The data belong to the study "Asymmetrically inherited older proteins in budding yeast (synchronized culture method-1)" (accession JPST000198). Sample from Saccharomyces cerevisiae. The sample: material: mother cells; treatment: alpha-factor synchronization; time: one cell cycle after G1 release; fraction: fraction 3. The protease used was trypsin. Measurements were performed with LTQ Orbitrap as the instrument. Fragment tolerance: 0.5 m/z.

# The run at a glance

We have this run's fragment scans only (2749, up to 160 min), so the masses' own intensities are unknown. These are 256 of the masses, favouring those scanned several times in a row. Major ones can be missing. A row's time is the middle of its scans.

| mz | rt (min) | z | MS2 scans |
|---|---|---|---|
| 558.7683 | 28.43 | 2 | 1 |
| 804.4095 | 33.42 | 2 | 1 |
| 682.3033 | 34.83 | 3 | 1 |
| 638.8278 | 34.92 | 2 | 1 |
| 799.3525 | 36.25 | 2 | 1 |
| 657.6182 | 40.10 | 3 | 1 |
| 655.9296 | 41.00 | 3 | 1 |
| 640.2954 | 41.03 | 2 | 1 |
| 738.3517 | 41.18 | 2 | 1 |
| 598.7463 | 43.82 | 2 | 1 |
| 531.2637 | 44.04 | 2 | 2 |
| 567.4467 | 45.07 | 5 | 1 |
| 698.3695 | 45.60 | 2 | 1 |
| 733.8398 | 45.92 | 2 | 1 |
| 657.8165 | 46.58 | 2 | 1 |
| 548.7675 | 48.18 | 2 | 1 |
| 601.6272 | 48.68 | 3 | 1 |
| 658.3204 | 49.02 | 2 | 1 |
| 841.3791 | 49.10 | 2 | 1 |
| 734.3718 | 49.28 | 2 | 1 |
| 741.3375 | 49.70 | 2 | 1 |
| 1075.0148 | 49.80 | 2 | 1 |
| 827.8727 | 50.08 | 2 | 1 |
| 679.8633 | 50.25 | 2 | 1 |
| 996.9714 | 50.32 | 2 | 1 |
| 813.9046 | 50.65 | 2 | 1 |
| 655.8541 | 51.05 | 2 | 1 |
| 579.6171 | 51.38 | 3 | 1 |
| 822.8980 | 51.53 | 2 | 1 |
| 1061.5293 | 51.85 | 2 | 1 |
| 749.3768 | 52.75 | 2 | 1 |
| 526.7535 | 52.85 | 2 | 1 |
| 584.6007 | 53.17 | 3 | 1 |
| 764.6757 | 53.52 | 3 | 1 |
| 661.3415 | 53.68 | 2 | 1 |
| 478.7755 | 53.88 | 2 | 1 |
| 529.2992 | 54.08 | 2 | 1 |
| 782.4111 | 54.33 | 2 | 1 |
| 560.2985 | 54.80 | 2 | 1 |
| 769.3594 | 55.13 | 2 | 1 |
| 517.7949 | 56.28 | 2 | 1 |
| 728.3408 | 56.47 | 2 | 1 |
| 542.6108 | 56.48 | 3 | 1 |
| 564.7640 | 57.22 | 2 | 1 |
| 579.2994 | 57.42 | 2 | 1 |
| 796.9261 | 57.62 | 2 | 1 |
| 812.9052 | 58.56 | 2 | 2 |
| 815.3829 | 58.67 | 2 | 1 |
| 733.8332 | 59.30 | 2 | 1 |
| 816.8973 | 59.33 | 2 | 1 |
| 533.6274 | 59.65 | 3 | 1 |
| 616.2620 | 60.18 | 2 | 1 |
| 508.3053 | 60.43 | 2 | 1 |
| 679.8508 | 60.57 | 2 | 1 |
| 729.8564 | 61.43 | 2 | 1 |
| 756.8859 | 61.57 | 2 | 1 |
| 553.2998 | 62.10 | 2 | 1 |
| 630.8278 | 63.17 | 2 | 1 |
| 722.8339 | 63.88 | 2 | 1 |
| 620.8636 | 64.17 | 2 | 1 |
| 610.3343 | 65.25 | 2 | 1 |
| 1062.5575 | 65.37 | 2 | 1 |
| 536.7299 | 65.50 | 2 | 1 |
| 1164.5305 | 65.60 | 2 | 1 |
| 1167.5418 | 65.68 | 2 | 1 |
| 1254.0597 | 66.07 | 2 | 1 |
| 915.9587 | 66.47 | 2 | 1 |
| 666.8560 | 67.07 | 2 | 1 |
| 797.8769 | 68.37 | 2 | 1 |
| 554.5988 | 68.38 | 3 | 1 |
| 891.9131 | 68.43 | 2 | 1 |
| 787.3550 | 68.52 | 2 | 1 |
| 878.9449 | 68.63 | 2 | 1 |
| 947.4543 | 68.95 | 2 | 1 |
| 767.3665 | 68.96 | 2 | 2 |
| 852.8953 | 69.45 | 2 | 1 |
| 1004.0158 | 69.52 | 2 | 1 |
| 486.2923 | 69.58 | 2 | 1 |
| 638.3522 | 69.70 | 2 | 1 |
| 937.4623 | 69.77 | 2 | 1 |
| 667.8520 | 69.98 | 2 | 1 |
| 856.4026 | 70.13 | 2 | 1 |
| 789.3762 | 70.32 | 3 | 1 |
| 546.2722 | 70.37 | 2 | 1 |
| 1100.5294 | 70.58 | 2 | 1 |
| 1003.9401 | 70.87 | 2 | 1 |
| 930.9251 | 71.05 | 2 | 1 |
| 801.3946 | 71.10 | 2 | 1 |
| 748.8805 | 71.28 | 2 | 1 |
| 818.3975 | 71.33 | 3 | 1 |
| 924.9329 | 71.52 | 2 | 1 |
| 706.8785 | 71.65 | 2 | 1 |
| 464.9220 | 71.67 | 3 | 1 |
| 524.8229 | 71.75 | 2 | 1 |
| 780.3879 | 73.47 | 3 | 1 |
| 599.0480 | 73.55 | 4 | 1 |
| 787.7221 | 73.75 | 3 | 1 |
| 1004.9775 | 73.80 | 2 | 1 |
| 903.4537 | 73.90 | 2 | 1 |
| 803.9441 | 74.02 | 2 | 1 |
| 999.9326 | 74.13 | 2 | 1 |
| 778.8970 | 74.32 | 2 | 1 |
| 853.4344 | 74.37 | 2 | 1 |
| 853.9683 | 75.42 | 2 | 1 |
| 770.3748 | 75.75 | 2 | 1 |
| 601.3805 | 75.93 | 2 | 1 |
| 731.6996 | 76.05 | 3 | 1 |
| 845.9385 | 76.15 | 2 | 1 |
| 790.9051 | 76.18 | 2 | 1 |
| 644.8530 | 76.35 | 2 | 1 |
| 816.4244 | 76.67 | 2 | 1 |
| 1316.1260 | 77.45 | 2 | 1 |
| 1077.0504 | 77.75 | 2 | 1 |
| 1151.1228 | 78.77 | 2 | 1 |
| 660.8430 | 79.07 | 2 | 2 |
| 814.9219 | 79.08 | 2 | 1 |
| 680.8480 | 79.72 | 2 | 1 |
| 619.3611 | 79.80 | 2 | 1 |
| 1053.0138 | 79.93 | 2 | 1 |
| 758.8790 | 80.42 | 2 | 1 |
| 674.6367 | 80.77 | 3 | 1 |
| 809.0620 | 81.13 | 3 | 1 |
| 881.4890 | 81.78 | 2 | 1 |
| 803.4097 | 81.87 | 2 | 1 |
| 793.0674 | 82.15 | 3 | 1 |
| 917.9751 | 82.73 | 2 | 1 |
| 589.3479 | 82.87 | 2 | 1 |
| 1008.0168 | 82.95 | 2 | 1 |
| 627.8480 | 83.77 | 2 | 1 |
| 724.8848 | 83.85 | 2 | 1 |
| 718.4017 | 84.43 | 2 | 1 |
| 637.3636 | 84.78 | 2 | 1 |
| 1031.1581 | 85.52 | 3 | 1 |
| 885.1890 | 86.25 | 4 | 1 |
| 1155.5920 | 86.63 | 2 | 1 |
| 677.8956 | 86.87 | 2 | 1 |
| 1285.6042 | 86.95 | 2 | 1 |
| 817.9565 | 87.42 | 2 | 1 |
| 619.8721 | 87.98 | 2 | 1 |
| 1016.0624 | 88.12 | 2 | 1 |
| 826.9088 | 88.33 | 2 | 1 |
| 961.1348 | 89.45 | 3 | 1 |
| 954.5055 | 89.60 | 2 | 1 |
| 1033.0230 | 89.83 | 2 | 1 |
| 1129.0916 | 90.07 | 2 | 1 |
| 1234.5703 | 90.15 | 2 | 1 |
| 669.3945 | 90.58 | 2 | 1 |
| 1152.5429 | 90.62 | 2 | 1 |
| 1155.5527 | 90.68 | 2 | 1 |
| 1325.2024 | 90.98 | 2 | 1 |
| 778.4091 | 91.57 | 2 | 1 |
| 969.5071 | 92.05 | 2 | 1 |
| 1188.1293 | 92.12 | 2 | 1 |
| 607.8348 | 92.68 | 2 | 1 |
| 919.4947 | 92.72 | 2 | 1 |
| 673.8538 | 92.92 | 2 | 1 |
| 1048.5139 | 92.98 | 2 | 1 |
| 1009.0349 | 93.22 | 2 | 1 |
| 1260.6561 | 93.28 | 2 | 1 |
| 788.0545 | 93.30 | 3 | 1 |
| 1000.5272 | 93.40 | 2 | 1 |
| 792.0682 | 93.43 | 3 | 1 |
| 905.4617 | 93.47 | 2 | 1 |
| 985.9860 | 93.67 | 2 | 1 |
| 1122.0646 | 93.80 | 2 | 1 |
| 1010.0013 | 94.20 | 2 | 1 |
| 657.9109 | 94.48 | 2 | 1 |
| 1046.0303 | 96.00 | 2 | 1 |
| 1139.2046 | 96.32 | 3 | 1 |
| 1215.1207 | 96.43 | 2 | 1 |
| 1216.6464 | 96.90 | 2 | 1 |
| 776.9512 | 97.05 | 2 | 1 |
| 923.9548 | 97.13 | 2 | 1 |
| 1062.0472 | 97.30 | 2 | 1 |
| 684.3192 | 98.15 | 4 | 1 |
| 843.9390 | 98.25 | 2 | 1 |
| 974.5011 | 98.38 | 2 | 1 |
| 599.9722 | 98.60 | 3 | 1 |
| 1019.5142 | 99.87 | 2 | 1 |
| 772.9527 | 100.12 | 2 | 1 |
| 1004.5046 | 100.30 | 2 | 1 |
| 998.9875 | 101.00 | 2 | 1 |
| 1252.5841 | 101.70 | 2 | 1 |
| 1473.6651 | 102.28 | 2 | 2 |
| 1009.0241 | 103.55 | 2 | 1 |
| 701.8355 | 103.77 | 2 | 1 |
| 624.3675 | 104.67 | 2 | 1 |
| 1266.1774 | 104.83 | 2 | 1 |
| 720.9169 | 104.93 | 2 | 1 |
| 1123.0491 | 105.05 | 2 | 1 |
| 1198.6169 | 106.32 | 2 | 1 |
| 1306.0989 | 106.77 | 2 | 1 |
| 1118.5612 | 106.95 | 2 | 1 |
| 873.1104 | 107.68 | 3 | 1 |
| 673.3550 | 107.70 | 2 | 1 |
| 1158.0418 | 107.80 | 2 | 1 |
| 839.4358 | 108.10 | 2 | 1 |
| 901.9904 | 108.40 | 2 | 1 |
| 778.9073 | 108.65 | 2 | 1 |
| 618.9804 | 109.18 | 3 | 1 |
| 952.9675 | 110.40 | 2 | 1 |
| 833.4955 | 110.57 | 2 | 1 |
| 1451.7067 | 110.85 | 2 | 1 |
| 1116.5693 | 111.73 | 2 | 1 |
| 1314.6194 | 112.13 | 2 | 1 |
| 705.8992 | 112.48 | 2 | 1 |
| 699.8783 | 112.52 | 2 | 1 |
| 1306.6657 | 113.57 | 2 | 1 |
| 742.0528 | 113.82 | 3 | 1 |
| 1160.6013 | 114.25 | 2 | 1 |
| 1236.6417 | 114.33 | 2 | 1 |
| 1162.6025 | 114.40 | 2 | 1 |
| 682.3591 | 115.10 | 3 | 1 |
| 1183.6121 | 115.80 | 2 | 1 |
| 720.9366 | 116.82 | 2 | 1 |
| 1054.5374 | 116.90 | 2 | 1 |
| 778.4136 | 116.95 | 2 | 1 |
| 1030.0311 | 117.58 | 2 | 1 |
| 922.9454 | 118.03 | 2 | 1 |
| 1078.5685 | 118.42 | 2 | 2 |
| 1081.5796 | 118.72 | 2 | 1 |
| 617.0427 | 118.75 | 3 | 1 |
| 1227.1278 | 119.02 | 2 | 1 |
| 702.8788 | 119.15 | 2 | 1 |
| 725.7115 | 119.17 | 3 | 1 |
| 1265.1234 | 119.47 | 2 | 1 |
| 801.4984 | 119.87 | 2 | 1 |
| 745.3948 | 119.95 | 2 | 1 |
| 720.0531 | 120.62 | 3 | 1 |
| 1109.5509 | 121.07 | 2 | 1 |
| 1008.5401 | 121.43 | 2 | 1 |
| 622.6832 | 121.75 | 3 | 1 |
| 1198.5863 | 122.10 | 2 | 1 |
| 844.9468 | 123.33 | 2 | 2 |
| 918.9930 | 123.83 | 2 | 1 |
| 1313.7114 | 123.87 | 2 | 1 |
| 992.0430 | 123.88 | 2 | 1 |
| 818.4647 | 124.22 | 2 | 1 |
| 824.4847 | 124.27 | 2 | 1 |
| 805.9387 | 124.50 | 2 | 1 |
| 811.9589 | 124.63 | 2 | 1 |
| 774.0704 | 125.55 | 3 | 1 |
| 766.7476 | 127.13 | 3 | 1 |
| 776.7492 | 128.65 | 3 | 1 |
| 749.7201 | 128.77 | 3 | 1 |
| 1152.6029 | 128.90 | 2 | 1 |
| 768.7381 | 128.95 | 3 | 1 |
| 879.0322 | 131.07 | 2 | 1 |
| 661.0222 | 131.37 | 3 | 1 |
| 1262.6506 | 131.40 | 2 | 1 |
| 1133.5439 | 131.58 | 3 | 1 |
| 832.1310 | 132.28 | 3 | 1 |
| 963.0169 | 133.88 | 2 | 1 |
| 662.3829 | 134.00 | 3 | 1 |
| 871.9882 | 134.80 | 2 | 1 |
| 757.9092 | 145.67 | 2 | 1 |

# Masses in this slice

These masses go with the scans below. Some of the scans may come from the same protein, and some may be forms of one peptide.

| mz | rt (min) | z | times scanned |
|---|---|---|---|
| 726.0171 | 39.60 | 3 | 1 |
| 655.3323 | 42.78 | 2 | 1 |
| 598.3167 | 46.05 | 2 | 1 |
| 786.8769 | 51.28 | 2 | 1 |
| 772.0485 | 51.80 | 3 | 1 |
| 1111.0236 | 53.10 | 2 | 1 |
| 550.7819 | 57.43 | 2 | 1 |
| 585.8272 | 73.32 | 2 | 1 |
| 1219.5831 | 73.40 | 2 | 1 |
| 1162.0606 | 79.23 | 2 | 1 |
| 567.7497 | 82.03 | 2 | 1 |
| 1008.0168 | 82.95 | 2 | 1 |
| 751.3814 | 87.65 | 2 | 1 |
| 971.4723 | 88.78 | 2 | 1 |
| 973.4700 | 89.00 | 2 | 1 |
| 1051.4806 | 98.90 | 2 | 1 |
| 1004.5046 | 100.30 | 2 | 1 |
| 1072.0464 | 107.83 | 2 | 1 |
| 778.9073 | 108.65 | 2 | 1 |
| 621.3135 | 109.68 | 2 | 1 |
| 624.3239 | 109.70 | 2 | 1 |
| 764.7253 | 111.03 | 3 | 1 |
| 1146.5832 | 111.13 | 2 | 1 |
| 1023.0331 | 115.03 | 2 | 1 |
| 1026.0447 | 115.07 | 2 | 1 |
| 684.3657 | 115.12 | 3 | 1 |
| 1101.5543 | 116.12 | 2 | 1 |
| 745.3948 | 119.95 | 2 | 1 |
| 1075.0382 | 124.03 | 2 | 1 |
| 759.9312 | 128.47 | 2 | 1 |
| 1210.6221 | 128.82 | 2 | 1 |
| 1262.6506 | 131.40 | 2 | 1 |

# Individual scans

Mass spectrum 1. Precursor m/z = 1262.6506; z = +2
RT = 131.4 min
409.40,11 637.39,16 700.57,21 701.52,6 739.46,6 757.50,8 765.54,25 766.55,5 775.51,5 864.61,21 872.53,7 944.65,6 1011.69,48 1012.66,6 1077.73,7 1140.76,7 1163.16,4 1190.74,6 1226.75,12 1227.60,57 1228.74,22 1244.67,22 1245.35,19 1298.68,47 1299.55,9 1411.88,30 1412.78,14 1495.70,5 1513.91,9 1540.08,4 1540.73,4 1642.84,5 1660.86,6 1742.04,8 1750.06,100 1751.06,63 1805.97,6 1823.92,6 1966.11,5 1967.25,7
Top hit: ISGLTSSEPLQLASEFVQDLSFR
Confidence: 99%
From: Nucleoporin NUP157 (NUP157, P40064)
Fragment assignments:
- y3, 409.40
- y5, 637.39
- y6, 765.54
- y7, 864.61
- y8, 1011.69
- y9, 1140.76
- y10, 1227.60
- y11, 1298.68
- y12, 1411.88
- y13, 1540.08
- y15, 1750.06
- y17, 1966.11
- y19++, 1077.73
- b8, 775.51
- b9, 872.53
- b12, 1226.75
- b15, 1513.91
- b16, 1660.86
- b8-H2O, 757.50
- b16-H2O, 1642.84
- b17-H2O, 1742.04
- y6 isotope, 766.55
- y8 isotope, 1012.66
- y10 isotope, 1228.74
- y11 isotope, 1299.55
- y12 isotope, 1412.78
- y15 isotope, 1751.06
- y17 isotope, 1967.25

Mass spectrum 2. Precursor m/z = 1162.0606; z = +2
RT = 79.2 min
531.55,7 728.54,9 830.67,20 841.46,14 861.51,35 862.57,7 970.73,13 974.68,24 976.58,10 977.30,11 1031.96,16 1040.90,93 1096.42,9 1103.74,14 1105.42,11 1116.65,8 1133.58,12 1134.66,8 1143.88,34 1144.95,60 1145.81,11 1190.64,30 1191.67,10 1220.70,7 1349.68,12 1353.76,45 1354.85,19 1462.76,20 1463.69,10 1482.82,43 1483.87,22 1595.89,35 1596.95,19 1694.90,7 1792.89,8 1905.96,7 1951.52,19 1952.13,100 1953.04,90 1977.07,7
Top hit: NEKPC(cam)VIEYSEISNELAEAK
Confidence: 99%
From: UDP-N-acetylglucosamine pyrophosphorylase (QRI1, P43123)
Fragment assignments:
- y5, 531.55
- y8, 861.51
- y9, 974.68
- y10, 1103.74
- y11, 1190.64
- y12, 1353.76
- y13, 1482.82
- y14, 1595.89
- y15, 1694.90
- y17, 1952.13
- y17++, 976.58
- y18++, 1040.90
- y19++, 1105.42
- b6, 728.54
- b7, 841.46
- b8, 970.73
- b9, 1133.58
- b10, 1220.70
- b11, 1349.68
- b12, 1462.76
- b15, 1792.89
- b16, 1905.96
- b17, 1977.07
- b9-NH3, 1116.65
- y8 isotope, 862.57
- b9 isotope, 1134.66
- y11 isotope, 1191.67
- y12 isotope, 1354.85
- b12 isotope, 1463.69
- y13 isotope, 1483.87
- y14 isotope, 1596.95
- y17 isotope, 1953.04

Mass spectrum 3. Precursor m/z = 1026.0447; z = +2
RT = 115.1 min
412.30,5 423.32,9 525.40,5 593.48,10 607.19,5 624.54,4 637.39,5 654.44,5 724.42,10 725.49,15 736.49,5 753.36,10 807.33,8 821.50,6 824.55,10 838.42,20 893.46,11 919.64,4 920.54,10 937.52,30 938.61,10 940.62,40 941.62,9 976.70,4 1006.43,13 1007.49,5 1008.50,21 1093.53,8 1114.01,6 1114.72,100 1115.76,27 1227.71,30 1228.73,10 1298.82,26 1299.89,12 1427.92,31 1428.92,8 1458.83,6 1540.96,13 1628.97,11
Top hit: VPANEIEAISSPLMGIFEK(+6)
Confidence: 90%
From: Rab GDP-dissociation inhibitor (GDI1, P39958)
Fragment assignments:
- y8, 940.62
- y10, 1114.72
- y11, 1227.71
- y12, 1298.82
- y13, 1427.92
- y14, 1540.96
- y18++, 976.70
- b6, 624.54
- b7, 753.36
- b8, 824.55
- b9, 937.52
- y3-NH3, 412.30
- y4-NH3, 525.40
- b7-NH3, 736.49
- b9-H2O, 919.64
- b9-NH3, 920.54
- b11-H2O, 1093.53
- a7, 725.49
- b9 isotope, 938.61
- y8 isotope, 941.62
- y10 isotope, 1115.76
- y11 isotope, 1228.73
- y12 isotope, 1299.89
- y13 isotope, 1428.92

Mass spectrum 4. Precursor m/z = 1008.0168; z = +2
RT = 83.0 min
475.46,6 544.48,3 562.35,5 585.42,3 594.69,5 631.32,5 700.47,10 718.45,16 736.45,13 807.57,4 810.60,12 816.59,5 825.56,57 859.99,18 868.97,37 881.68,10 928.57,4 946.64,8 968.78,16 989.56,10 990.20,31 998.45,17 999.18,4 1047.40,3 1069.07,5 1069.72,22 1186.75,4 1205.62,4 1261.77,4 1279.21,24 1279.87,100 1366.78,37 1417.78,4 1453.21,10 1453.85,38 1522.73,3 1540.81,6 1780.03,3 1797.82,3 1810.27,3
Top hit: YDSPVSSPITSASELGSIAK(+6)
Confidence: 99%
From: Bud neck protein 5 (BNI5, P53890)
Fragment assignments:
- y6, 594.69
- y8, 810.60
- y9, 881.68
- y10, 968.78
- y11, 1069.72
- y13, 1279.87
- y14, 1366.78
- y15, 1453.85
- y17++, 825.56
- y18++, 868.97
- b5, 562.35
- b7, 736.45
- b9, 946.64
- b10, 1047.40
- b12, 1205.62
- y13-H2O, 1261.77
- y18-H2O++, 859.99
- b5-H2O, 544.48
- b6-H2O, 631.32
- b7-H2O, 718.45
- b9-H2O, 928.57
- precursor-H2O++, 999.18

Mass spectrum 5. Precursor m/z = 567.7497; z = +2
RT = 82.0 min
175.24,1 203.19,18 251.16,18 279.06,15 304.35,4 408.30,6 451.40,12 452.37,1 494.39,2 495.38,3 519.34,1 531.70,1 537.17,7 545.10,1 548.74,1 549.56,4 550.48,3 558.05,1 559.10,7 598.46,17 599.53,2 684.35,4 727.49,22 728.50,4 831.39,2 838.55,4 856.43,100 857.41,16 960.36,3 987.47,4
Top hit: FMEEFFER
Confidence: 99%
From: Phenylalanine--tRNA ligase alpha subunit (FRS2, P15625)
Fragment assignments:
- y1, 175.24
- y2, 304.35
- y3, 451.40
- y4, 598.46
- y5, 727.49
- y6, 856.43
- y7, 987.47
- y7++, 494.39
- b2, 279.06
- b3, 408.30
- b4, 537.17
- b5, 684.35
- b6, 831.39
- b7, 960.36
- y6-H2O, 838.55
- b4-H2O, 519.34
- a2, 251.16
- y3 isotope, 452.37
- y4 isotope, 599.53
- y5 isotope, 728.50
- y6 isotope, 857.41

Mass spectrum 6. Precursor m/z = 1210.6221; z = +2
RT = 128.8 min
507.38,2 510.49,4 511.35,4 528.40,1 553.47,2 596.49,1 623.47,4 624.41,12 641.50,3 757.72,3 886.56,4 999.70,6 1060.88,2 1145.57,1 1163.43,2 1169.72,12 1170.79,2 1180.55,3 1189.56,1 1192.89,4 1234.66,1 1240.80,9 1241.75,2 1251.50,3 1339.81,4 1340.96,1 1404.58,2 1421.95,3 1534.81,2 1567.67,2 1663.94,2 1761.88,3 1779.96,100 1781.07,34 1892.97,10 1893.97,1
Top hit: SAAANLIPDEVVAGLIESYSSWK
Confidence: 99%
From: PX domain-containing protein LEC1 (LEC1, Q06839)
Fragment assignments:
- y4, 507.38
- y6, 757.72
- y7, 886.56
- y8, 999.70
- y10, 1169.72
- y11, 1240.80
- y12, 1339.81
- y16, 1779.96
- y17, 1892.97
- y19++, 1060.88
- b6, 528.40
- b7, 641.50
- b12, 1180.55
- b16, 1534.81
- b17, 1663.94
- y16-H2O, 1761.88
- b6-H2O, 510.49
- b7-H2O, 623.47
- b7-NH3, 624.41
- b13-NH3, 1234.66
- y10 isotope, 1170.79
- y11 isotope, 1241.75
- y12 isotope, 1340.96
- y16 isotope, 1781.07
- y17 isotope, 1893.97

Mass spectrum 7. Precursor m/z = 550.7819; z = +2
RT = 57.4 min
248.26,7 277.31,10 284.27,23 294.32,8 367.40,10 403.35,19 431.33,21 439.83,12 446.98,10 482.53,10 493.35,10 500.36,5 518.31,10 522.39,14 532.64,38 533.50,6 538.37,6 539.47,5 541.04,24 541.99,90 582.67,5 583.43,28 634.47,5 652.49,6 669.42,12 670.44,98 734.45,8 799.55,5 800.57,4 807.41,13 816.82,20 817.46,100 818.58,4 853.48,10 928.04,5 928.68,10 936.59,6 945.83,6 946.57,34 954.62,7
Top hit: GPEFSTDLTK(+6)
Confidence: 99%
From: Phenylalanine--tRNA ligase alpha subunit (FRS2, P15625)
Fragment assignments:
- y3, 367.40
- y4, 482.53
- y5, 583.43
- y6, 670.44
- y7, 817.46
- y8, 946.57
- y9++, 522.39
- b3, 284.27
- b4, 431.33
- b5, 518.31
- b7, 734.45
- y6-H2O, 652.49
- y7-H2O, 799.55
- b5-H2O, 500.36
- a4, 403.35
- precursor-H2O++, 541.99
- y7 isotope, 818.58

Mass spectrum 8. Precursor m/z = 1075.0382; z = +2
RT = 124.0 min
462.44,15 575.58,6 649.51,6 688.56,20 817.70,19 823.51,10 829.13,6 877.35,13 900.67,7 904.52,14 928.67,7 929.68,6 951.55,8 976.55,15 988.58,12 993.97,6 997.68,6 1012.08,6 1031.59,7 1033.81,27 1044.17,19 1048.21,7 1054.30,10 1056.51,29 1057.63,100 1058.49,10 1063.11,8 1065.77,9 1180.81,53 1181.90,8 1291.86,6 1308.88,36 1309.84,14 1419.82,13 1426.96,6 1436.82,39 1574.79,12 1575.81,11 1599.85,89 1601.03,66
Top hit: FSDSIYQQFESEILTLTK
Confidence: 99%
From: SAGA complex subunit SPT20 (SPT20, P50875)
Fragment assignments:
- y4, 462.44
- y5, 575.58
- y6, 688.56
- y7, 817.70
- y8, 904.52
- y9, 1033.81
- y10, 1180.81
- y11, 1308.88
- y12, 1436.82
- y13, 1599.85
- y15++, 900.67
- b13, 1574.79
- y11-NH3, 1291.86
- y12-NH3, 1419.82
- b7-H2O, 823.51
- b8-H2O, 951.55
- y10 isotope, 1181.90
- y11 isotope, 1309.84
- b13 isotope, 1575.81
- y13 isotope, 1601.03

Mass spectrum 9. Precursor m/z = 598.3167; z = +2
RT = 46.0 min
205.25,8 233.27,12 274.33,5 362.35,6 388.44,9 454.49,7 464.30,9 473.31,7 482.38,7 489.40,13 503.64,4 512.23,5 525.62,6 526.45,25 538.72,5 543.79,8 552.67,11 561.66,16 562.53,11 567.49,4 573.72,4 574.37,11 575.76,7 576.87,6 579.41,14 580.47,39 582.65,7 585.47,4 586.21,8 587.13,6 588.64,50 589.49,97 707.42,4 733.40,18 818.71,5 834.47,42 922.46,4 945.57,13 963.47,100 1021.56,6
Top hit: not identified

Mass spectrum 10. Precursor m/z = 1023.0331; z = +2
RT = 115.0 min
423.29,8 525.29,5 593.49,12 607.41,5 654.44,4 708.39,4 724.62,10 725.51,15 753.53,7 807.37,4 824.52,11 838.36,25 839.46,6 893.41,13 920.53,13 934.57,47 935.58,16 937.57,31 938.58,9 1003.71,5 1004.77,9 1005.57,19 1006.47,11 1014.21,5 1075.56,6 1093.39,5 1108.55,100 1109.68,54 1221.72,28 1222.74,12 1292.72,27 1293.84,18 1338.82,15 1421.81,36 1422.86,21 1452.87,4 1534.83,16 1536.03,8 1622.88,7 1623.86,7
Against scan 3, this peptide measures about 6.02 Da lighter. The peaks in common include that scan's b7, b8 and b9. Shifted by that mass: scan 3's y8 to 934.57, y10 to 1108.55, y11 to 1221.72, y12 to 1292.72, y13 to 1421.81.
Top hit: VPANEIEAISSPLMGIFEK
Confidence: 99%
From: Rab GDP-dissociation inhibitor (GDI1, P39958)
Fragment assignments:
- y3, 423.29
- y5, 593.49
- y6, 724.62
- y8, 934.57
- y10, 1108.55
- y11, 1221.72
- y12, 1292.72
- y13, 1421.81
- y14, 1534.83
- b7, 753.53
- b8, 824.52
- b9, 937.57
- b14, 1452.87
- b16, 1622.88
- y9-H2O, 1003.71
- b6-NH3, 607.41
- b8-NH3, 807.37
- b9-NH3, 920.53
- a7, 725.51
- precursor-H2O++, 1014.21
- y8 isotope, 935.58
- b9 isotope, 938.58
- y10 isotope, 1109.68
- y11 isotope, 1222.74
- y12 isotope, 1293.84
- y13 isotope, 1422.86
- y14 isotope, 1536.03
- b16 isotope, 1623.86

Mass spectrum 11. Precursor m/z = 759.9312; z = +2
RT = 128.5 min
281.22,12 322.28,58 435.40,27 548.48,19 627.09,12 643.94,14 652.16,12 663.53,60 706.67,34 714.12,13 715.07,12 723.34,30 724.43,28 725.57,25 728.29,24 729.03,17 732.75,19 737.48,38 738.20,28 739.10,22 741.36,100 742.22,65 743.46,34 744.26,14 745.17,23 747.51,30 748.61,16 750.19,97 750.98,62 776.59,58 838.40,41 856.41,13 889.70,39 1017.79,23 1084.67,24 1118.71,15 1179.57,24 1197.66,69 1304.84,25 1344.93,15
Top hit: TLDATQLIDLLFR
Confidence: 99%
From: Transposon Ty3-G Gag-Pol polyprotein (TY3B-G, Q99315) (or a close relative)
Fragment assignments:
- y2, 322.28
- y3, 435.40
- y4, 548.48
- y5, 663.53
- y6, 776.59
- y7, 889.70
- y8, 1017.79
- y9, 1118.71
- y11, 1304.84
- b10, 1084.67
- b11, 1197.66
- b12, 1344.93
- y11-H2O++, 643.94

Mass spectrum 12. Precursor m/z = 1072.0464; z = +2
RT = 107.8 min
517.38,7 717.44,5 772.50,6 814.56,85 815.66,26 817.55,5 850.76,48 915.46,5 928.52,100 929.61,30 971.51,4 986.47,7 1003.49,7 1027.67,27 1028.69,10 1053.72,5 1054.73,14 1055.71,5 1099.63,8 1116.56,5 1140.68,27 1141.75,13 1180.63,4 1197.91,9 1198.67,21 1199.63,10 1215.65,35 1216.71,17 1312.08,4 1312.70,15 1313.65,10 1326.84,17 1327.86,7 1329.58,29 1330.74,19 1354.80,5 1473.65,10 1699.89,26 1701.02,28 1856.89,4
Top hit: SNLEPEFWLVNPSLNDLR
Confidence: 99%
From: GTPase-activating protein GYP7 (GYP7, P48365)
Fragment assignments:
- y4, 517.38
- y6, 717.44
- y7, 814.56
- y8, 928.52
- y9, 1027.67
- y10, 1140.68
- y11, 1326.84
- y12, 1473.65
- y14, 1699.89
- y14++, 850.76
- y15++, 915.46
- y16++, 971.51
- b7, 817.55
- b8, 1003.49
- b9, 1116.56
- b10, 1215.65
- b11, 1329.58
- b8-NH3, 986.47
- b9-NH3, 1099.63
- b10-NH3, 1198.67
- b11-NH3, 1312.70
- y7 isotope, 815.66
- y8 isotope, 929.61
- y9 isotope, 1028.69
- y10 isotope, 1141.75
- b10-NH3 isotope, 1199.63
- b10 isotope, 1216.71
- b11-NH3 isotope, 1313.65
- y11 isotope, 1327.86
- b11 isotope, 1330.74
- y14 isotope, 1701.02

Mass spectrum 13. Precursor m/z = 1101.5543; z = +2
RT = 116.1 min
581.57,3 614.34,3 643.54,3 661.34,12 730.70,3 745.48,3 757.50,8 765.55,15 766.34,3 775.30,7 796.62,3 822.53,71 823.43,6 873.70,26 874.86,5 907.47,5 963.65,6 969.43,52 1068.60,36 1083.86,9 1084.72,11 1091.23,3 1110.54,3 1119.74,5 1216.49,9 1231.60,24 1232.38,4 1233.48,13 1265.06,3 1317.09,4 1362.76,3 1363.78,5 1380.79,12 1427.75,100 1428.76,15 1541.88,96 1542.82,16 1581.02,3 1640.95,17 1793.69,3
Top hit: FELTAVNPVYVFGPQMFDK
Confidence: 99%
From: NADPH-dependent methylglyoxal reductase GRE2 (GRE2, Q12068)
Fragment assignments:
- y6, 765.55
- y7, 822.53
- y8, 969.43
- y9, 1068.60
- y10, 1231.60
- y12, 1427.75
- y13, 1541.88
- y14, 1640.95
- y17++, 963.65
- b6, 661.34
- b7, 775.30
- b11, 1233.48
- b12, 1380.79
- b6-H2O, 643.54
- b7-H2O, 757.50
- b11-NH3, 1216.49
- b12-H2O, 1362.76
- b12-NH3, 1363.78
- y7 isotope, 823.43
- y12 isotope, 1428.76
- y13 isotope, 1542.82

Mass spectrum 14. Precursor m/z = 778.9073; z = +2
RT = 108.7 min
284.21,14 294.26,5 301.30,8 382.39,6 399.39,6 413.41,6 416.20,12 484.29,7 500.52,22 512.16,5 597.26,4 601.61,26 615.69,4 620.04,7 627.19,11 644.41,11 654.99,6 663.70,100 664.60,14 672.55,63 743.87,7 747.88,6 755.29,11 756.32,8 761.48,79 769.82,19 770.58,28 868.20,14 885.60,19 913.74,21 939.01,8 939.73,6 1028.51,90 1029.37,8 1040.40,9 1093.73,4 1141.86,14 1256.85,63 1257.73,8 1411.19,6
Top hit: WNDIDQIATSLFK(+6)
Confidence: 99%
From: DNA primase small subunit (PRI1, P10363)
Fragment assignments:
- y3, 413.41
- y4, 500.52
- y5, 601.61
- y6, 672.55
- y8, 913.74
- y9, 1028.51
- y10, 1141.86
- y11, 1256.85
- b2, 301.30
- b3, 416.20
- b5, 644.41
- b7, 885.60
- y11-H2O++, 620.04
- b2-NH3, 284.21
- b3-NH3, 399.39
- precursor-H2O++, 769.82
- y9 isotope, 1029.37

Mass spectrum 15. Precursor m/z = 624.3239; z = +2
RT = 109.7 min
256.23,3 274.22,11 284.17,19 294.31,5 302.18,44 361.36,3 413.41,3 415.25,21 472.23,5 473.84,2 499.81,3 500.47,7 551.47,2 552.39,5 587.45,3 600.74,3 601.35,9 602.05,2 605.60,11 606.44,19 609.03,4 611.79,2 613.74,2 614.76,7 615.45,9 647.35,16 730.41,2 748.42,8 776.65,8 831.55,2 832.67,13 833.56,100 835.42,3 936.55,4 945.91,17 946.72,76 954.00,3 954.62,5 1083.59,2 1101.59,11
Top hit: DWIGEFSLFK(+6)
Confidence: 99%
From: Protein CAJ1 (CAJ1, P39101)
Fragment assignments:
- y3, 413.41
- y4, 500.47
- y5, 647.35
- y6, 776.65
- y7, 833.56
- y8, 946.72
- y8++, 473.84
- b2, 302.18
- b3, 415.25
- b4, 472.23
- b5, 601.35
- b6, 748.42
- b7, 835.42
- b2-H2O, 284.17
- b6-H2O, 730.41
- a2, 274.22
- precursor-H2O++, 615.45

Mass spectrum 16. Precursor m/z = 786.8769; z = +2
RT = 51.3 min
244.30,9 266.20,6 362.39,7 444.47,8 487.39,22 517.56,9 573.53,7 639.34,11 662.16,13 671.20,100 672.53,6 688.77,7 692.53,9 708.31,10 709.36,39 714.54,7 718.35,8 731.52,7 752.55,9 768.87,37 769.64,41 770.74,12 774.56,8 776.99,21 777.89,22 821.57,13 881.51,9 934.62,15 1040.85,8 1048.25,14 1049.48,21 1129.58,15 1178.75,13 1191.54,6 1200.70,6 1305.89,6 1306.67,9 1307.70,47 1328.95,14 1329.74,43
Top hit: (pyro)-QMSNEQPLMSLSPK
Confidence: 90%
From: Respiration factor 2 (RSF2, P46974)
Fragment assignments:
- y2, 244.30
- y4, 444.47
- y6, 662.16
- y13++, 731.52
- b5, 573.53
- b12, 1329.74
- b10 or y10, 1129.58
- precursor-H2O++, 777.89

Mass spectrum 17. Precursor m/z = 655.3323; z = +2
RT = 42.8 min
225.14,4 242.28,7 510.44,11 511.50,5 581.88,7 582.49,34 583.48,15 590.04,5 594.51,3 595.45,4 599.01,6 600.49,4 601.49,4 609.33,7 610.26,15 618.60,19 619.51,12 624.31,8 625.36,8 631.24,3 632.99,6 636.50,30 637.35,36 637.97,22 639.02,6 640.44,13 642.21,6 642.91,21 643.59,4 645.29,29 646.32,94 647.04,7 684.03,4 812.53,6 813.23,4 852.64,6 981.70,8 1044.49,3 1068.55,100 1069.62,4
Top hit: IQSEQEEAELK(+6)
Confidence: 99%
From: Mannosyltransferase KTR6 (KTR6, P54070)
Fragment assignments:
- y5, 595.45
- y7, 852.64
- y8, 981.70
- y9, 1068.55
- y10++, 599.01
- b2, 242.28
- b9, 1044.49
- b2-NH3, 225.14
- precursor-H2O++, 646.32
- y9 isotope, 1069.62

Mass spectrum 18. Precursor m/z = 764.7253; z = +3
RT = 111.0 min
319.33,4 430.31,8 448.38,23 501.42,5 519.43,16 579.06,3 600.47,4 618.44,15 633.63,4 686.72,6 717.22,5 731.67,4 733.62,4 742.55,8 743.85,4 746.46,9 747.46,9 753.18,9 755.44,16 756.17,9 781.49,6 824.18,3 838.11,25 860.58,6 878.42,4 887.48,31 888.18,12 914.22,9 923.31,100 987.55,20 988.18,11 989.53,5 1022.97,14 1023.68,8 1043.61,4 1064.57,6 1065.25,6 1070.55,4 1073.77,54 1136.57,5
Top hit: TKVEQEEAQIFEELVAEATK
Confidence: 99%
From: DnaJ-like protein 1 (DJP1, P40564)
Fragment assignments:
- y3, 319.33
- y4, 448.38
- y5, 519.43
- y6, 618.44
- y7, 731.67
- y8, 860.58
- y9, 989.53
- y10, 1136.57
- b9, 1043.61
- b10++, 579.06
- b12++, 717.22
- b13++, 781.49
- b14++, 838.11
- b15++, 887.48
- b16++, 923.31
- b17++, 987.55
- b19++, 1073.77
- y5-H2O, 501.42
- y6-H2O, 600.47
- b16-H2O++, 914.22
- b18++ or y18-H2O++, 1022.97

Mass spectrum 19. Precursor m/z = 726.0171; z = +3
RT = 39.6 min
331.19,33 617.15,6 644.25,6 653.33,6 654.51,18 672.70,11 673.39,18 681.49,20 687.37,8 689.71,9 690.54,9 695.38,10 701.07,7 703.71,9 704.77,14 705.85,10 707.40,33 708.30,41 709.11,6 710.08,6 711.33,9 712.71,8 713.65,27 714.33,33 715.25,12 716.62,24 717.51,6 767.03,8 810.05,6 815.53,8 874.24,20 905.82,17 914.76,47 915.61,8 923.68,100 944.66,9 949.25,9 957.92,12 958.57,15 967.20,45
Top hit: DKVEATSNSTAQEQEQVSPK
Confidence: 90%
From: Topoisomerase 1-associated factor 2 (TOF2, Q02208)
Fragment assignments:
- y3, 331.19
- y6, 687.37
- y7, 815.53
- y8, 944.66
- y14++, 767.03
- b6, 644.25
- b12++, 617.15
- b13++, 681.49
- b15++, 810.05
- b16++, 874.24
- b17++, 923.68
- b7-NH3 or y13-H2O++, 714.33
- b18-H2O++ or y18-H2O++, 957.92
- y18++ or b18++, 967.20

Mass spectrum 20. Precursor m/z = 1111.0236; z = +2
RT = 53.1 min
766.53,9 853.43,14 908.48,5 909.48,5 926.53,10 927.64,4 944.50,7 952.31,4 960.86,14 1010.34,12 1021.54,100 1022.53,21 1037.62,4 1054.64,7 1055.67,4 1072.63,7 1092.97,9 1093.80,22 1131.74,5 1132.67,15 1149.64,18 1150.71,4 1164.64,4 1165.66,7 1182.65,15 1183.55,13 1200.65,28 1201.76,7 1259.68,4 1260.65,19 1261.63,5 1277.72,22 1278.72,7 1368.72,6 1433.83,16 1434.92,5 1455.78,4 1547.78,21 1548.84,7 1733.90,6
Top hit: TTVGESVNGVQQPASSQSDAMK
Confidence: 90%
From: Transcription elongation factor S-II (DST1, P07273)
Fragment assignments:
- y7, 766.53
- y8, 853.43
- y10, 1021.54
- y11, 1149.64
- y12, 1277.72
- y14, 1433.83
- y15, 1547.78
- y17, 1733.90
- y19++, 960.86
- y20++, 1010.34
- b10, 944.50
- b11, 1072.63
- b12, 1200.65
- b14, 1368.72
- b15, 1455.78
- y12-H2O, 1259.68
- y12-NH3, 1260.65
- b10-H2O, 926.53
- b11-H2O, 1054.64
- b12-H2O, 1182.65
- y10 isotope, 1022.53
- y11 isotope, 1150.71
- b12-H2O isotope, 1183.55
- b12 isotope, 1201.76
- y12-NH3 isotope, 1261.63
- y12 isotope, 1278.72
- y14 isotope, 1434.92
- y15 isotope, 1548.84

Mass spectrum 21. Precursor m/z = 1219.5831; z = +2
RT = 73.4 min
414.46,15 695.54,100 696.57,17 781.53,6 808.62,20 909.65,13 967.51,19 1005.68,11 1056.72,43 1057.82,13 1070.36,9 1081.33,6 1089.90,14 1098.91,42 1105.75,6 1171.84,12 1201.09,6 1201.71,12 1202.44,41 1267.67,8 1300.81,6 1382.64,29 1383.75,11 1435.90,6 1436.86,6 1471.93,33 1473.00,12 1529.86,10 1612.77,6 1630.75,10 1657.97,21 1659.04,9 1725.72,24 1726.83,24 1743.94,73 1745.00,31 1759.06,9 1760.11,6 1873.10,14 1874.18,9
Top hit: LEGHENTGEGNEDFTLPAIAPAR
Confidence: 99%
From: Cell division control protein 12 (CDC12, P32468)
Fragment assignments:
- y4, 414.46
- y7, 695.54
- y8, 808.62
- y9, 909.65
- y10, 1056.72
- y11, 1171.84
- y12, 1300.81
- y14, 1471.93
- y16, 1657.97
- y17, 1759.06
- y18, 1873.10
- y20++, 1070.36
- y21++, 1098.91
- b7, 781.53
- b9, 967.51
- b12, 1267.67
- b13, 1382.64
- b14, 1529.86
- b15, 1630.75
- b16, 1743.94
- y21-H2O++, 1089.90
- b15-H2O, 1612.77
- y7 isotope, 696.57
- y10 isotope, 1057.82
- b13 isotope, 1383.75
- y14 isotope, 1473.00
- y16 isotope, 1659.04
- b16 isotope, 1745.00
- y17 isotope, 1760.11
- y18 isotope, 1874.18

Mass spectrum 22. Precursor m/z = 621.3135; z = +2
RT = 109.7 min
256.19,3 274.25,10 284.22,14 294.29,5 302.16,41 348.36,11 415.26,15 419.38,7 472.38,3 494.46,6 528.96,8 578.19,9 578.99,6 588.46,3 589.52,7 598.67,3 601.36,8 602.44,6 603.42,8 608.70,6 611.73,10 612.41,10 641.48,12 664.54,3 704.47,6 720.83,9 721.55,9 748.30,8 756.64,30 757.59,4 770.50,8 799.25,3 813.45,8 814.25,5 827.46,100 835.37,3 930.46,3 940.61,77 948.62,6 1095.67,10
Relative to scan 15, this peptide measures about 6.02 Da lighter. Shared peaks include scan 15's b2, b3, b4, b5, b6 and b7. Moved by the same mass: that scan's y4 to 494.46, y5 to 641.48, y6 to 770.50, y7 to 827.46, y8 to 940.61.
Top hit: DWIGEFSLFK
Confidence: 99%
From: Protein CAJ1 (CAJ1, P39101)
Fragment assignments:
- y2, 294.29
- y4, 494.46
- y5, 641.48
- y6, 770.50
- y7, 827.46
- y8, 940.61
- b2, 302.16
- b3, 415.26
- b4, 472.38
- b5, 601.36
- b6, 748.30
- b7, 835.37
- b8, 948.62
- b9, 1095.67
- b2-H2O, 284.22
- b8-H2O, 930.46
- a2, 274.25
- precursor-H2O++, 612.41

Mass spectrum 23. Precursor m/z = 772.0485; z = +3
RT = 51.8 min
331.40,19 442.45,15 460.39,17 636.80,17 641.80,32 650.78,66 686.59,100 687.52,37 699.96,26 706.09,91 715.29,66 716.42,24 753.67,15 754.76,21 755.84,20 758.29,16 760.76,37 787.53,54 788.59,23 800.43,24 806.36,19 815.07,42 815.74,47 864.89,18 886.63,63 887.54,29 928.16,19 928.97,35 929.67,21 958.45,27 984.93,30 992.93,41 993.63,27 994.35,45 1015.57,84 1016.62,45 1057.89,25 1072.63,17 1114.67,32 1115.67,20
Top hit: AEKEEEEINKVEVTPEEPSK
Confidence: 99%
From: Conserved oligomeric Golgi complex subunit 8 (COG8, Q04632)
Fragment assignments:
- y3, 331.40
- y4, 460.39
- y6, 686.59
- y7, 787.53
- y8, 886.63
- y9, 1015.57
- y10, 1114.67
- y15++, 864.89
- y16++, 928.97
- y17++, 993.63
- y18++, 1057.89
- b8, 958.45
- b9, 1072.63
- b11++, 650.78
- b12++, 715.29
- b14++, 815.07
- b16++, 928.16
- b17++, 992.93
- y4-H2O, 442.45
- y6 isotope, 687.52
- y7 isotope, 788.59
- y8 isotope, 887.54
- y9 isotope, 1016.62
- y10 isotope, 1115.67

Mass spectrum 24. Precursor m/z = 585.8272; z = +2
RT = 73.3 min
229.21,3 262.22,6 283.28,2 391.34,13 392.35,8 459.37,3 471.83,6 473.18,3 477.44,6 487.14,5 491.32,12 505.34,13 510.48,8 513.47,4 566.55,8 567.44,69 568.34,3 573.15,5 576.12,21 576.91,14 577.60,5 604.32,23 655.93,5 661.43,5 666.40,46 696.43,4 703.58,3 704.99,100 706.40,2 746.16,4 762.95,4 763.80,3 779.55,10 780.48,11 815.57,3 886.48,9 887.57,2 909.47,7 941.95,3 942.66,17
Top hit: IDYIVGLESR(+6)
Confidence: 99%
From: Adenine phosphoribosyltransferase 1 (APT1, P49435)
Fragment assignments:
- y4, 510.48
- y5, 567.44
- y6, 666.40
- y7, 779.55
- y8, 942.66
- y8++, 471.83
- b2, 229.21
- b4, 505.34
- b5, 604.32
- b6, 661.43
- a4, 477.44
- y5 isotope, 568.34

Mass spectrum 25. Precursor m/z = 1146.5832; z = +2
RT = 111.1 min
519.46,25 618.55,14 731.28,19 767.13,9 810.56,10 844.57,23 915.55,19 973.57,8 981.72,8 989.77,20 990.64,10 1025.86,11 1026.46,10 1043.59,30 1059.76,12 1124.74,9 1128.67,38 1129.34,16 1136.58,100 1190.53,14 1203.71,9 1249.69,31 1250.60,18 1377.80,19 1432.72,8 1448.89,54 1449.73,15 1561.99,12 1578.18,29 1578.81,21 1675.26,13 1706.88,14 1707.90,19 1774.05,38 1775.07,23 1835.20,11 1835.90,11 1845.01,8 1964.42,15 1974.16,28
The same neutral mass as scan 18, in a different charge state and at about the same time. The peaks in common include scan 18's b9, y5, y6, y9 and y10.
Top hit: TKVEQEEAQIFEELVAEATK
Confidence: 99%
From: DnaJ-like protein 1 (DJP1, P40564)
Fragment assignments:
- y5, 519.46
- y6, 618.55
- y9, 989.77
- y10, 1136.58
- y11, 1249.69
- y12, 1377.80
- y13, 1448.89
- y14, 1578.18
- y15, 1706.88
- y16, 1835.20
- b7, 844.57
- b8, 915.55
- b9, 1043.59
- b12, 1432.72
- b13, 1561.99
- b15, 1774.05
- b16, 1845.01
- b17, 1974.16
- y17-H2O++, 973.57
- b9-NH3, 1026.46
- a10, 1128.67
- y9 isotope, 990.64
- y11 isotope, 1250.60
- y13 isotope, 1449.73
- y15 isotope, 1707.90
- b15 isotope, 1775.07

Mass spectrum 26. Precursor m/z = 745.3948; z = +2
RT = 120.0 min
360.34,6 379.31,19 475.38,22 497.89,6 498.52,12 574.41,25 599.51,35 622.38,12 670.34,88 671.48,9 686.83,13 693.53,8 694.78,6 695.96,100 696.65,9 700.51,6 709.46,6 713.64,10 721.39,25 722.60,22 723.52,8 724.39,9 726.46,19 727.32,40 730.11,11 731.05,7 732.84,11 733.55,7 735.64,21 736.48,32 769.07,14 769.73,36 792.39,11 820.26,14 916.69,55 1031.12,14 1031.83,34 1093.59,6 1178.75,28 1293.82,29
Top hit: VPDFDFVATLFGR(+6)
Confidence: 99%
From: Tricalbin-1 (TCB1, Q12466)
Fragment assignments:
- y4, 498.52
- y5, 599.51
- y6, 670.34
- y7, 769.73
- y8, 916.69
- y9, 1031.83
- y10, 1178.75
- y11, 1293.82
- y12++, 695.96
- b5, 574.41
- b6, 721.39
- a6, 693.53
- precursor-H2O++, 736.48
- y6 isotope, 671.48

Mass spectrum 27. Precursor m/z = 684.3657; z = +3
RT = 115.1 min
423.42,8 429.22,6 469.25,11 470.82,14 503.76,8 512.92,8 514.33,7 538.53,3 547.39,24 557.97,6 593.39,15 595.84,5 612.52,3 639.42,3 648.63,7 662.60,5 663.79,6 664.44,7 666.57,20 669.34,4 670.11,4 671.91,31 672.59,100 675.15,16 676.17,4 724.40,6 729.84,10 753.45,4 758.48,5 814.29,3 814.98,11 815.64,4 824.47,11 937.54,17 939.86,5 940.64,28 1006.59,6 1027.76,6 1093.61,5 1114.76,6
The same neutral mass as scan 3, at another charge and at about the same time. Recurring here: scan 3's b7, b8, b9, y8 and y10.
Top hit: VPANEIEAISSPLMGIFEK(+6)
Confidence: 90%
From: Rab GDP-dissociation inhibitor (GDI1, P39958)
Fragment assignments:
- y3, 429.22
- y8, 940.64
- y8++, 470.82
- y9, 1027.76
- y9++, 514.33
- y10, 1114.76
- y10++, 557.97
- b7, 753.45
- b8, 824.47
- b9, 937.54
- b9++, 469.25
- b10++, 512.92
- b10-H2O, 1006.59
- b11-H2O, 1093.61
- b11-H2O++, 547.39

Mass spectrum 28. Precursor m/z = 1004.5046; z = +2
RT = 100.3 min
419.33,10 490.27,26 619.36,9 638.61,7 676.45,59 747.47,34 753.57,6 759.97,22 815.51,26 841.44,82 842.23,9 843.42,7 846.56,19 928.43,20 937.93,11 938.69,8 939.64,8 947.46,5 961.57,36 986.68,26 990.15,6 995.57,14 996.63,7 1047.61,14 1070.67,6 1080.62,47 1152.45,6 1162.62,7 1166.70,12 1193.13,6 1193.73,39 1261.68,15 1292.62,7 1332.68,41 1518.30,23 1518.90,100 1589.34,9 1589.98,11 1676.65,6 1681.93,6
Top hit: YYYPEVILDVAGEASNAK(+6)
Confidence: 90%
From: Mannosyl-oligosaccharide glucosidase (CWH41, P53008)
Fragment assignments:
- y8, 753.57
- y11, 1080.62
- y12, 1193.73
- y15, 1518.90
- y15++, 759.97
- y16, 1681.93
- y16++, 841.44
- b3, 490.27
- b6, 815.51
- b7, 928.43
- precursor-H2O++, 995.57

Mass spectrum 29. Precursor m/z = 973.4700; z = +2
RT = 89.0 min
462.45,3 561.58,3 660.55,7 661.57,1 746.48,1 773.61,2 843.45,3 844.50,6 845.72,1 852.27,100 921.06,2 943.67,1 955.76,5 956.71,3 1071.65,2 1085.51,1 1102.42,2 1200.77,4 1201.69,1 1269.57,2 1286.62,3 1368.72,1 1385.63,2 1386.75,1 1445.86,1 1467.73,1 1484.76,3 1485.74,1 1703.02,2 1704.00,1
Top hit: NEPC(cam)NMEQVAIVVSEVK
Confidence: 99%
From: Deoxyribonuclease Tat-D (YBL055C, P34220)
Fragment assignments:
- y4, 462.45
- y5, 561.58
- y6, 660.55
- y7, 773.61
- y8, 844.50
- y11, 1200.77
- y15, 1703.02
- y15++, 852.27
- b9, 1102.42
- b11, 1286.62
- b12, 1385.63
- b13, 1484.76
- b9-NH3, 1085.51
- b11-NH3, 1269.57
- b12-NH3, 1368.72
- y6 isotope, 661.57
- y11 isotope, 1201.69
- b12 isotope, 1386.75
- b13 isotope, 1485.74
- y15 isotope, 1704.00

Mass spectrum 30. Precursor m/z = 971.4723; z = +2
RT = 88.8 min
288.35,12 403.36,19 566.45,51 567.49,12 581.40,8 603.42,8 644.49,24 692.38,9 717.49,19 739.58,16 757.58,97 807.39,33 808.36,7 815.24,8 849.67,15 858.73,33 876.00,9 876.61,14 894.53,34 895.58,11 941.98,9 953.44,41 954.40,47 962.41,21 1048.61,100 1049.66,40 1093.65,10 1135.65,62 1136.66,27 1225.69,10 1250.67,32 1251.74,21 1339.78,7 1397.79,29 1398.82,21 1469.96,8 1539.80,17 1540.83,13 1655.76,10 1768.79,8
Top hit: LISC(cam)AFDSPSFNTVDLR
Confidence: 99%
From: Decapping nuclease RAI1 (RAI1, P53063)
Fragment assignments:
- y2, 288.35
- y3, 403.36
- y5, 603.42
- y6, 717.49
- y9, 1048.61
- y10, 1135.65
- y11, 1250.67
- y12, 1397.79
- y14++, 815.24
- y15++, 858.73
- b6, 692.38
- b7, 807.39
- b8, 894.53
- b11, 1225.69
- b12, 1339.78
- b14, 1539.80
- y15-H2O++, 849.67
- b8-H2O, 876.61
- precursor-H2O++, 962.41
- b7 isotope, 808.36
- b8 isotope, 895.58
- y9 isotope, 1049.66
- y10 isotope, 1136.66
- y11 isotope, 1251.74
- y12 isotope, 1398.82
- b14 isotope, 1540.83

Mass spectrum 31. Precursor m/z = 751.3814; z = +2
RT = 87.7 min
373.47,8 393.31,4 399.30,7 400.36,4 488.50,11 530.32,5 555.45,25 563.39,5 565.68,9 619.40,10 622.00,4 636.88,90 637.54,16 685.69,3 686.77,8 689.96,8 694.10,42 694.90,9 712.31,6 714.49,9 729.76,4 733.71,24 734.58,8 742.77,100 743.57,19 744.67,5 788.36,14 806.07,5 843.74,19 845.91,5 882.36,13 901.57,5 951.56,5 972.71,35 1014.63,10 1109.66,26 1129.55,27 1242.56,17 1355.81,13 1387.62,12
Top hit: NDYHEELLDILK
Confidence: 99%
From: AP-3 complex subunit beta (APL6, P46682)
Fragment assignments:
- y3, 373.47
- y4, 488.50
- y6, 714.49
- y7, 843.74
- y8, 972.71
- y9, 1109.66
- y9++, 555.45
- y10++, 636.88
- y11, 1387.62
- b3, 393.31
- b4, 530.32
- b6, 788.36
- b7, 901.57
- b8, 1014.63
- b9, 1129.55
- b9++, 565.68
- b10, 1242.56
- b10++, 622.00
- b11, 1355.81
- y11-H2O++, 685.69
- precursor-H2O++, 742.77

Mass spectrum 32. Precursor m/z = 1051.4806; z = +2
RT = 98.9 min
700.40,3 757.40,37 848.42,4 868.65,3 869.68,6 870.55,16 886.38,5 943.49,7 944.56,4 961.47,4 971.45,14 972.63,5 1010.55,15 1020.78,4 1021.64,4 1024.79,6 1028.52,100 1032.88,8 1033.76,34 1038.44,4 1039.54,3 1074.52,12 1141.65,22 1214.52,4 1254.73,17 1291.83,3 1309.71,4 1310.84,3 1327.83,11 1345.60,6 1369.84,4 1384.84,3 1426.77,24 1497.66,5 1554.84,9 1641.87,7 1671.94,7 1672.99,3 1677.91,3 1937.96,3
Top hit: ASTSNSGAGDLIGTLGC(cam)DMFK
Confidence: 99%
From: Anthranilate phosphoribosyltransferase (TRP4, P07285)
Fragment assignments:
- y5, 700.40
- y6, 757.40
- y7, 870.55
- y8, 971.45
- y9, 1028.52
- y10, 1141.65
- y11, 1254.73
- y12, 1369.84
- y13, 1426.77
- y14, 1497.66
- y15, 1554.84
- y16, 1641.87
- b10, 848.42
- b11, 961.47
- b12, 1074.52
- b18, 1677.91
- y9-H2O, 1010.55
- y17-H2O++, 869.68
- b11-H2O, 943.49
- b14-H2O, 1214.52
- b15-H2O, 1327.83
- b16-H2O, 1384.84
- b20-H2O, 1937.96

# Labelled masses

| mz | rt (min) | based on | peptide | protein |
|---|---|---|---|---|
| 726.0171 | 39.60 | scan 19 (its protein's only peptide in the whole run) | DKVEATSNSTAQEQEQVSPK | TOF2 (rests on one peptide) |
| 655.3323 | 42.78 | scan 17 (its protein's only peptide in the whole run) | IQSEQEEAELK(+6) | KTR6 (rests on one peptide) |
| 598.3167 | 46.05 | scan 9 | unlabelled | - |
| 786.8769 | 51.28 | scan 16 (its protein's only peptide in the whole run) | (pyro)-QMSNEQPLMSLSPK | RSF2 (rests on one peptide) |
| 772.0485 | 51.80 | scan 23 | AEKEEEEINKVEVTPEEPSK | COG8 |
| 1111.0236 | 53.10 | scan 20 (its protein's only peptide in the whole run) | TTVGESVNGVQQPASSQSDAMK | DST1 (rests on one peptide) |
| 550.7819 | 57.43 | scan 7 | GPEFSTDLTK(+6) | FRS2 |
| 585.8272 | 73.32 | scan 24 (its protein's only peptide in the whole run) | IDYIVGLESR(+6) | APT1 (rests on one peptide) |
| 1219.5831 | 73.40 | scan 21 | LEGHENTGEGNEDFTLPAIAPAR | CDC12 |
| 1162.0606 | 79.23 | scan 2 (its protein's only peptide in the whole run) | NEKPC(cam)VIEYSEISNELAEAK | QRI1 (rests on one peptide) |
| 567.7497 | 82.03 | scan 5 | FMEEFFER | FRS2 |
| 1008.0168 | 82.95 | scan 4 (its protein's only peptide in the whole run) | YDSPVSSPITSASELGSIAK(+6) | BNI5 (rests on one peptide) |
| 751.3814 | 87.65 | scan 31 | NDYHEELLDILK | APL6 |
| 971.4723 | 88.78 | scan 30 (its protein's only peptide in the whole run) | LISC(cam)AFDSPSFNTVDLR | RAI1 (rests on one peptide) |
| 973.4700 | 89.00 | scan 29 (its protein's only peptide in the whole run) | NEPC(cam)NMEQVAIVVSEVK | YBL055C (rests on one peptide) |
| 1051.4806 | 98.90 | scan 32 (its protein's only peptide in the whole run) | ASTSNSGAGDLIGTLGC(cam)DMFK | TRP4 (rests on one peptide) |
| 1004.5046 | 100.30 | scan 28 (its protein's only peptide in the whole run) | YYYPEVILDVAGEASNAK(+6) | CWH41 (rests on one peptide) |
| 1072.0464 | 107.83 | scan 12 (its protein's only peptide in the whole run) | SNLEPEFWLVNPSLNDLR | GYP7 (rests on one peptide) |
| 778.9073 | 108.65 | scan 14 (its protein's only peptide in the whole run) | WNDIDQIATSLFK(+6) | PRI1 (rests on one peptide) |
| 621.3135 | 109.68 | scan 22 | DWIGEFSLFK | CAJ1 |
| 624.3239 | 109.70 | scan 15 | DWIGEFSLFK(+6) | CAJ1 |
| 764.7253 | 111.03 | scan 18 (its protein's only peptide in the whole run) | TKVEQEEAQIFEELVAEATK | DJP1 (rests on one peptide) |
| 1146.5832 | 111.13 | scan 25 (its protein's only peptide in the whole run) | TKVEQEEAQIFEELVAEATK | DJP1 (rests on one peptide) |
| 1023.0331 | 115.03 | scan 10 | VPANEIEAISSPLMGIFEK | GDI1 |
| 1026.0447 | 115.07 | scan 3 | VPANEIEAISSPLMGIFEK(+6) | GDI1 |
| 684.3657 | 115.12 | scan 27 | VPANEIEAISSPLMGIFEK(+6) | GDI1 |
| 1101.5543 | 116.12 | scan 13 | FELTAVNPVYVFGPQMFDK | GRE2 |
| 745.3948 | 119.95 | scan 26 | VPDFDFVATLFGR(+6) | TCB1 |
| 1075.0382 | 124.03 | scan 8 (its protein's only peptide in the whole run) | FSDSIYQQFESEILTLTK | SPT20 (rests on one peptide) |
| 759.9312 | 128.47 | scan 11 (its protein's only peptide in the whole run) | TLDATQLIDLLFR | TY3B-G (or a close relative) (rests on one peptide) |
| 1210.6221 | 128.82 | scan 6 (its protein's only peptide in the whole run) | SAAANLIPDEVVAGLIESYSSWK | LEC1 (rests on one peptide) |
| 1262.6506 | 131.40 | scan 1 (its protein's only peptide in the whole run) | ISGLTSSEPLQLASEFVQDLSFR | NUP157 (rests on one peptide) |

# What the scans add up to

- Scans 5 and 7: 2 peptides of Phenylalanine--tRNA ligase alpha subunit (FRS2, P15625). These scans cover residues 181-190 and 392-399 of its 503 residues.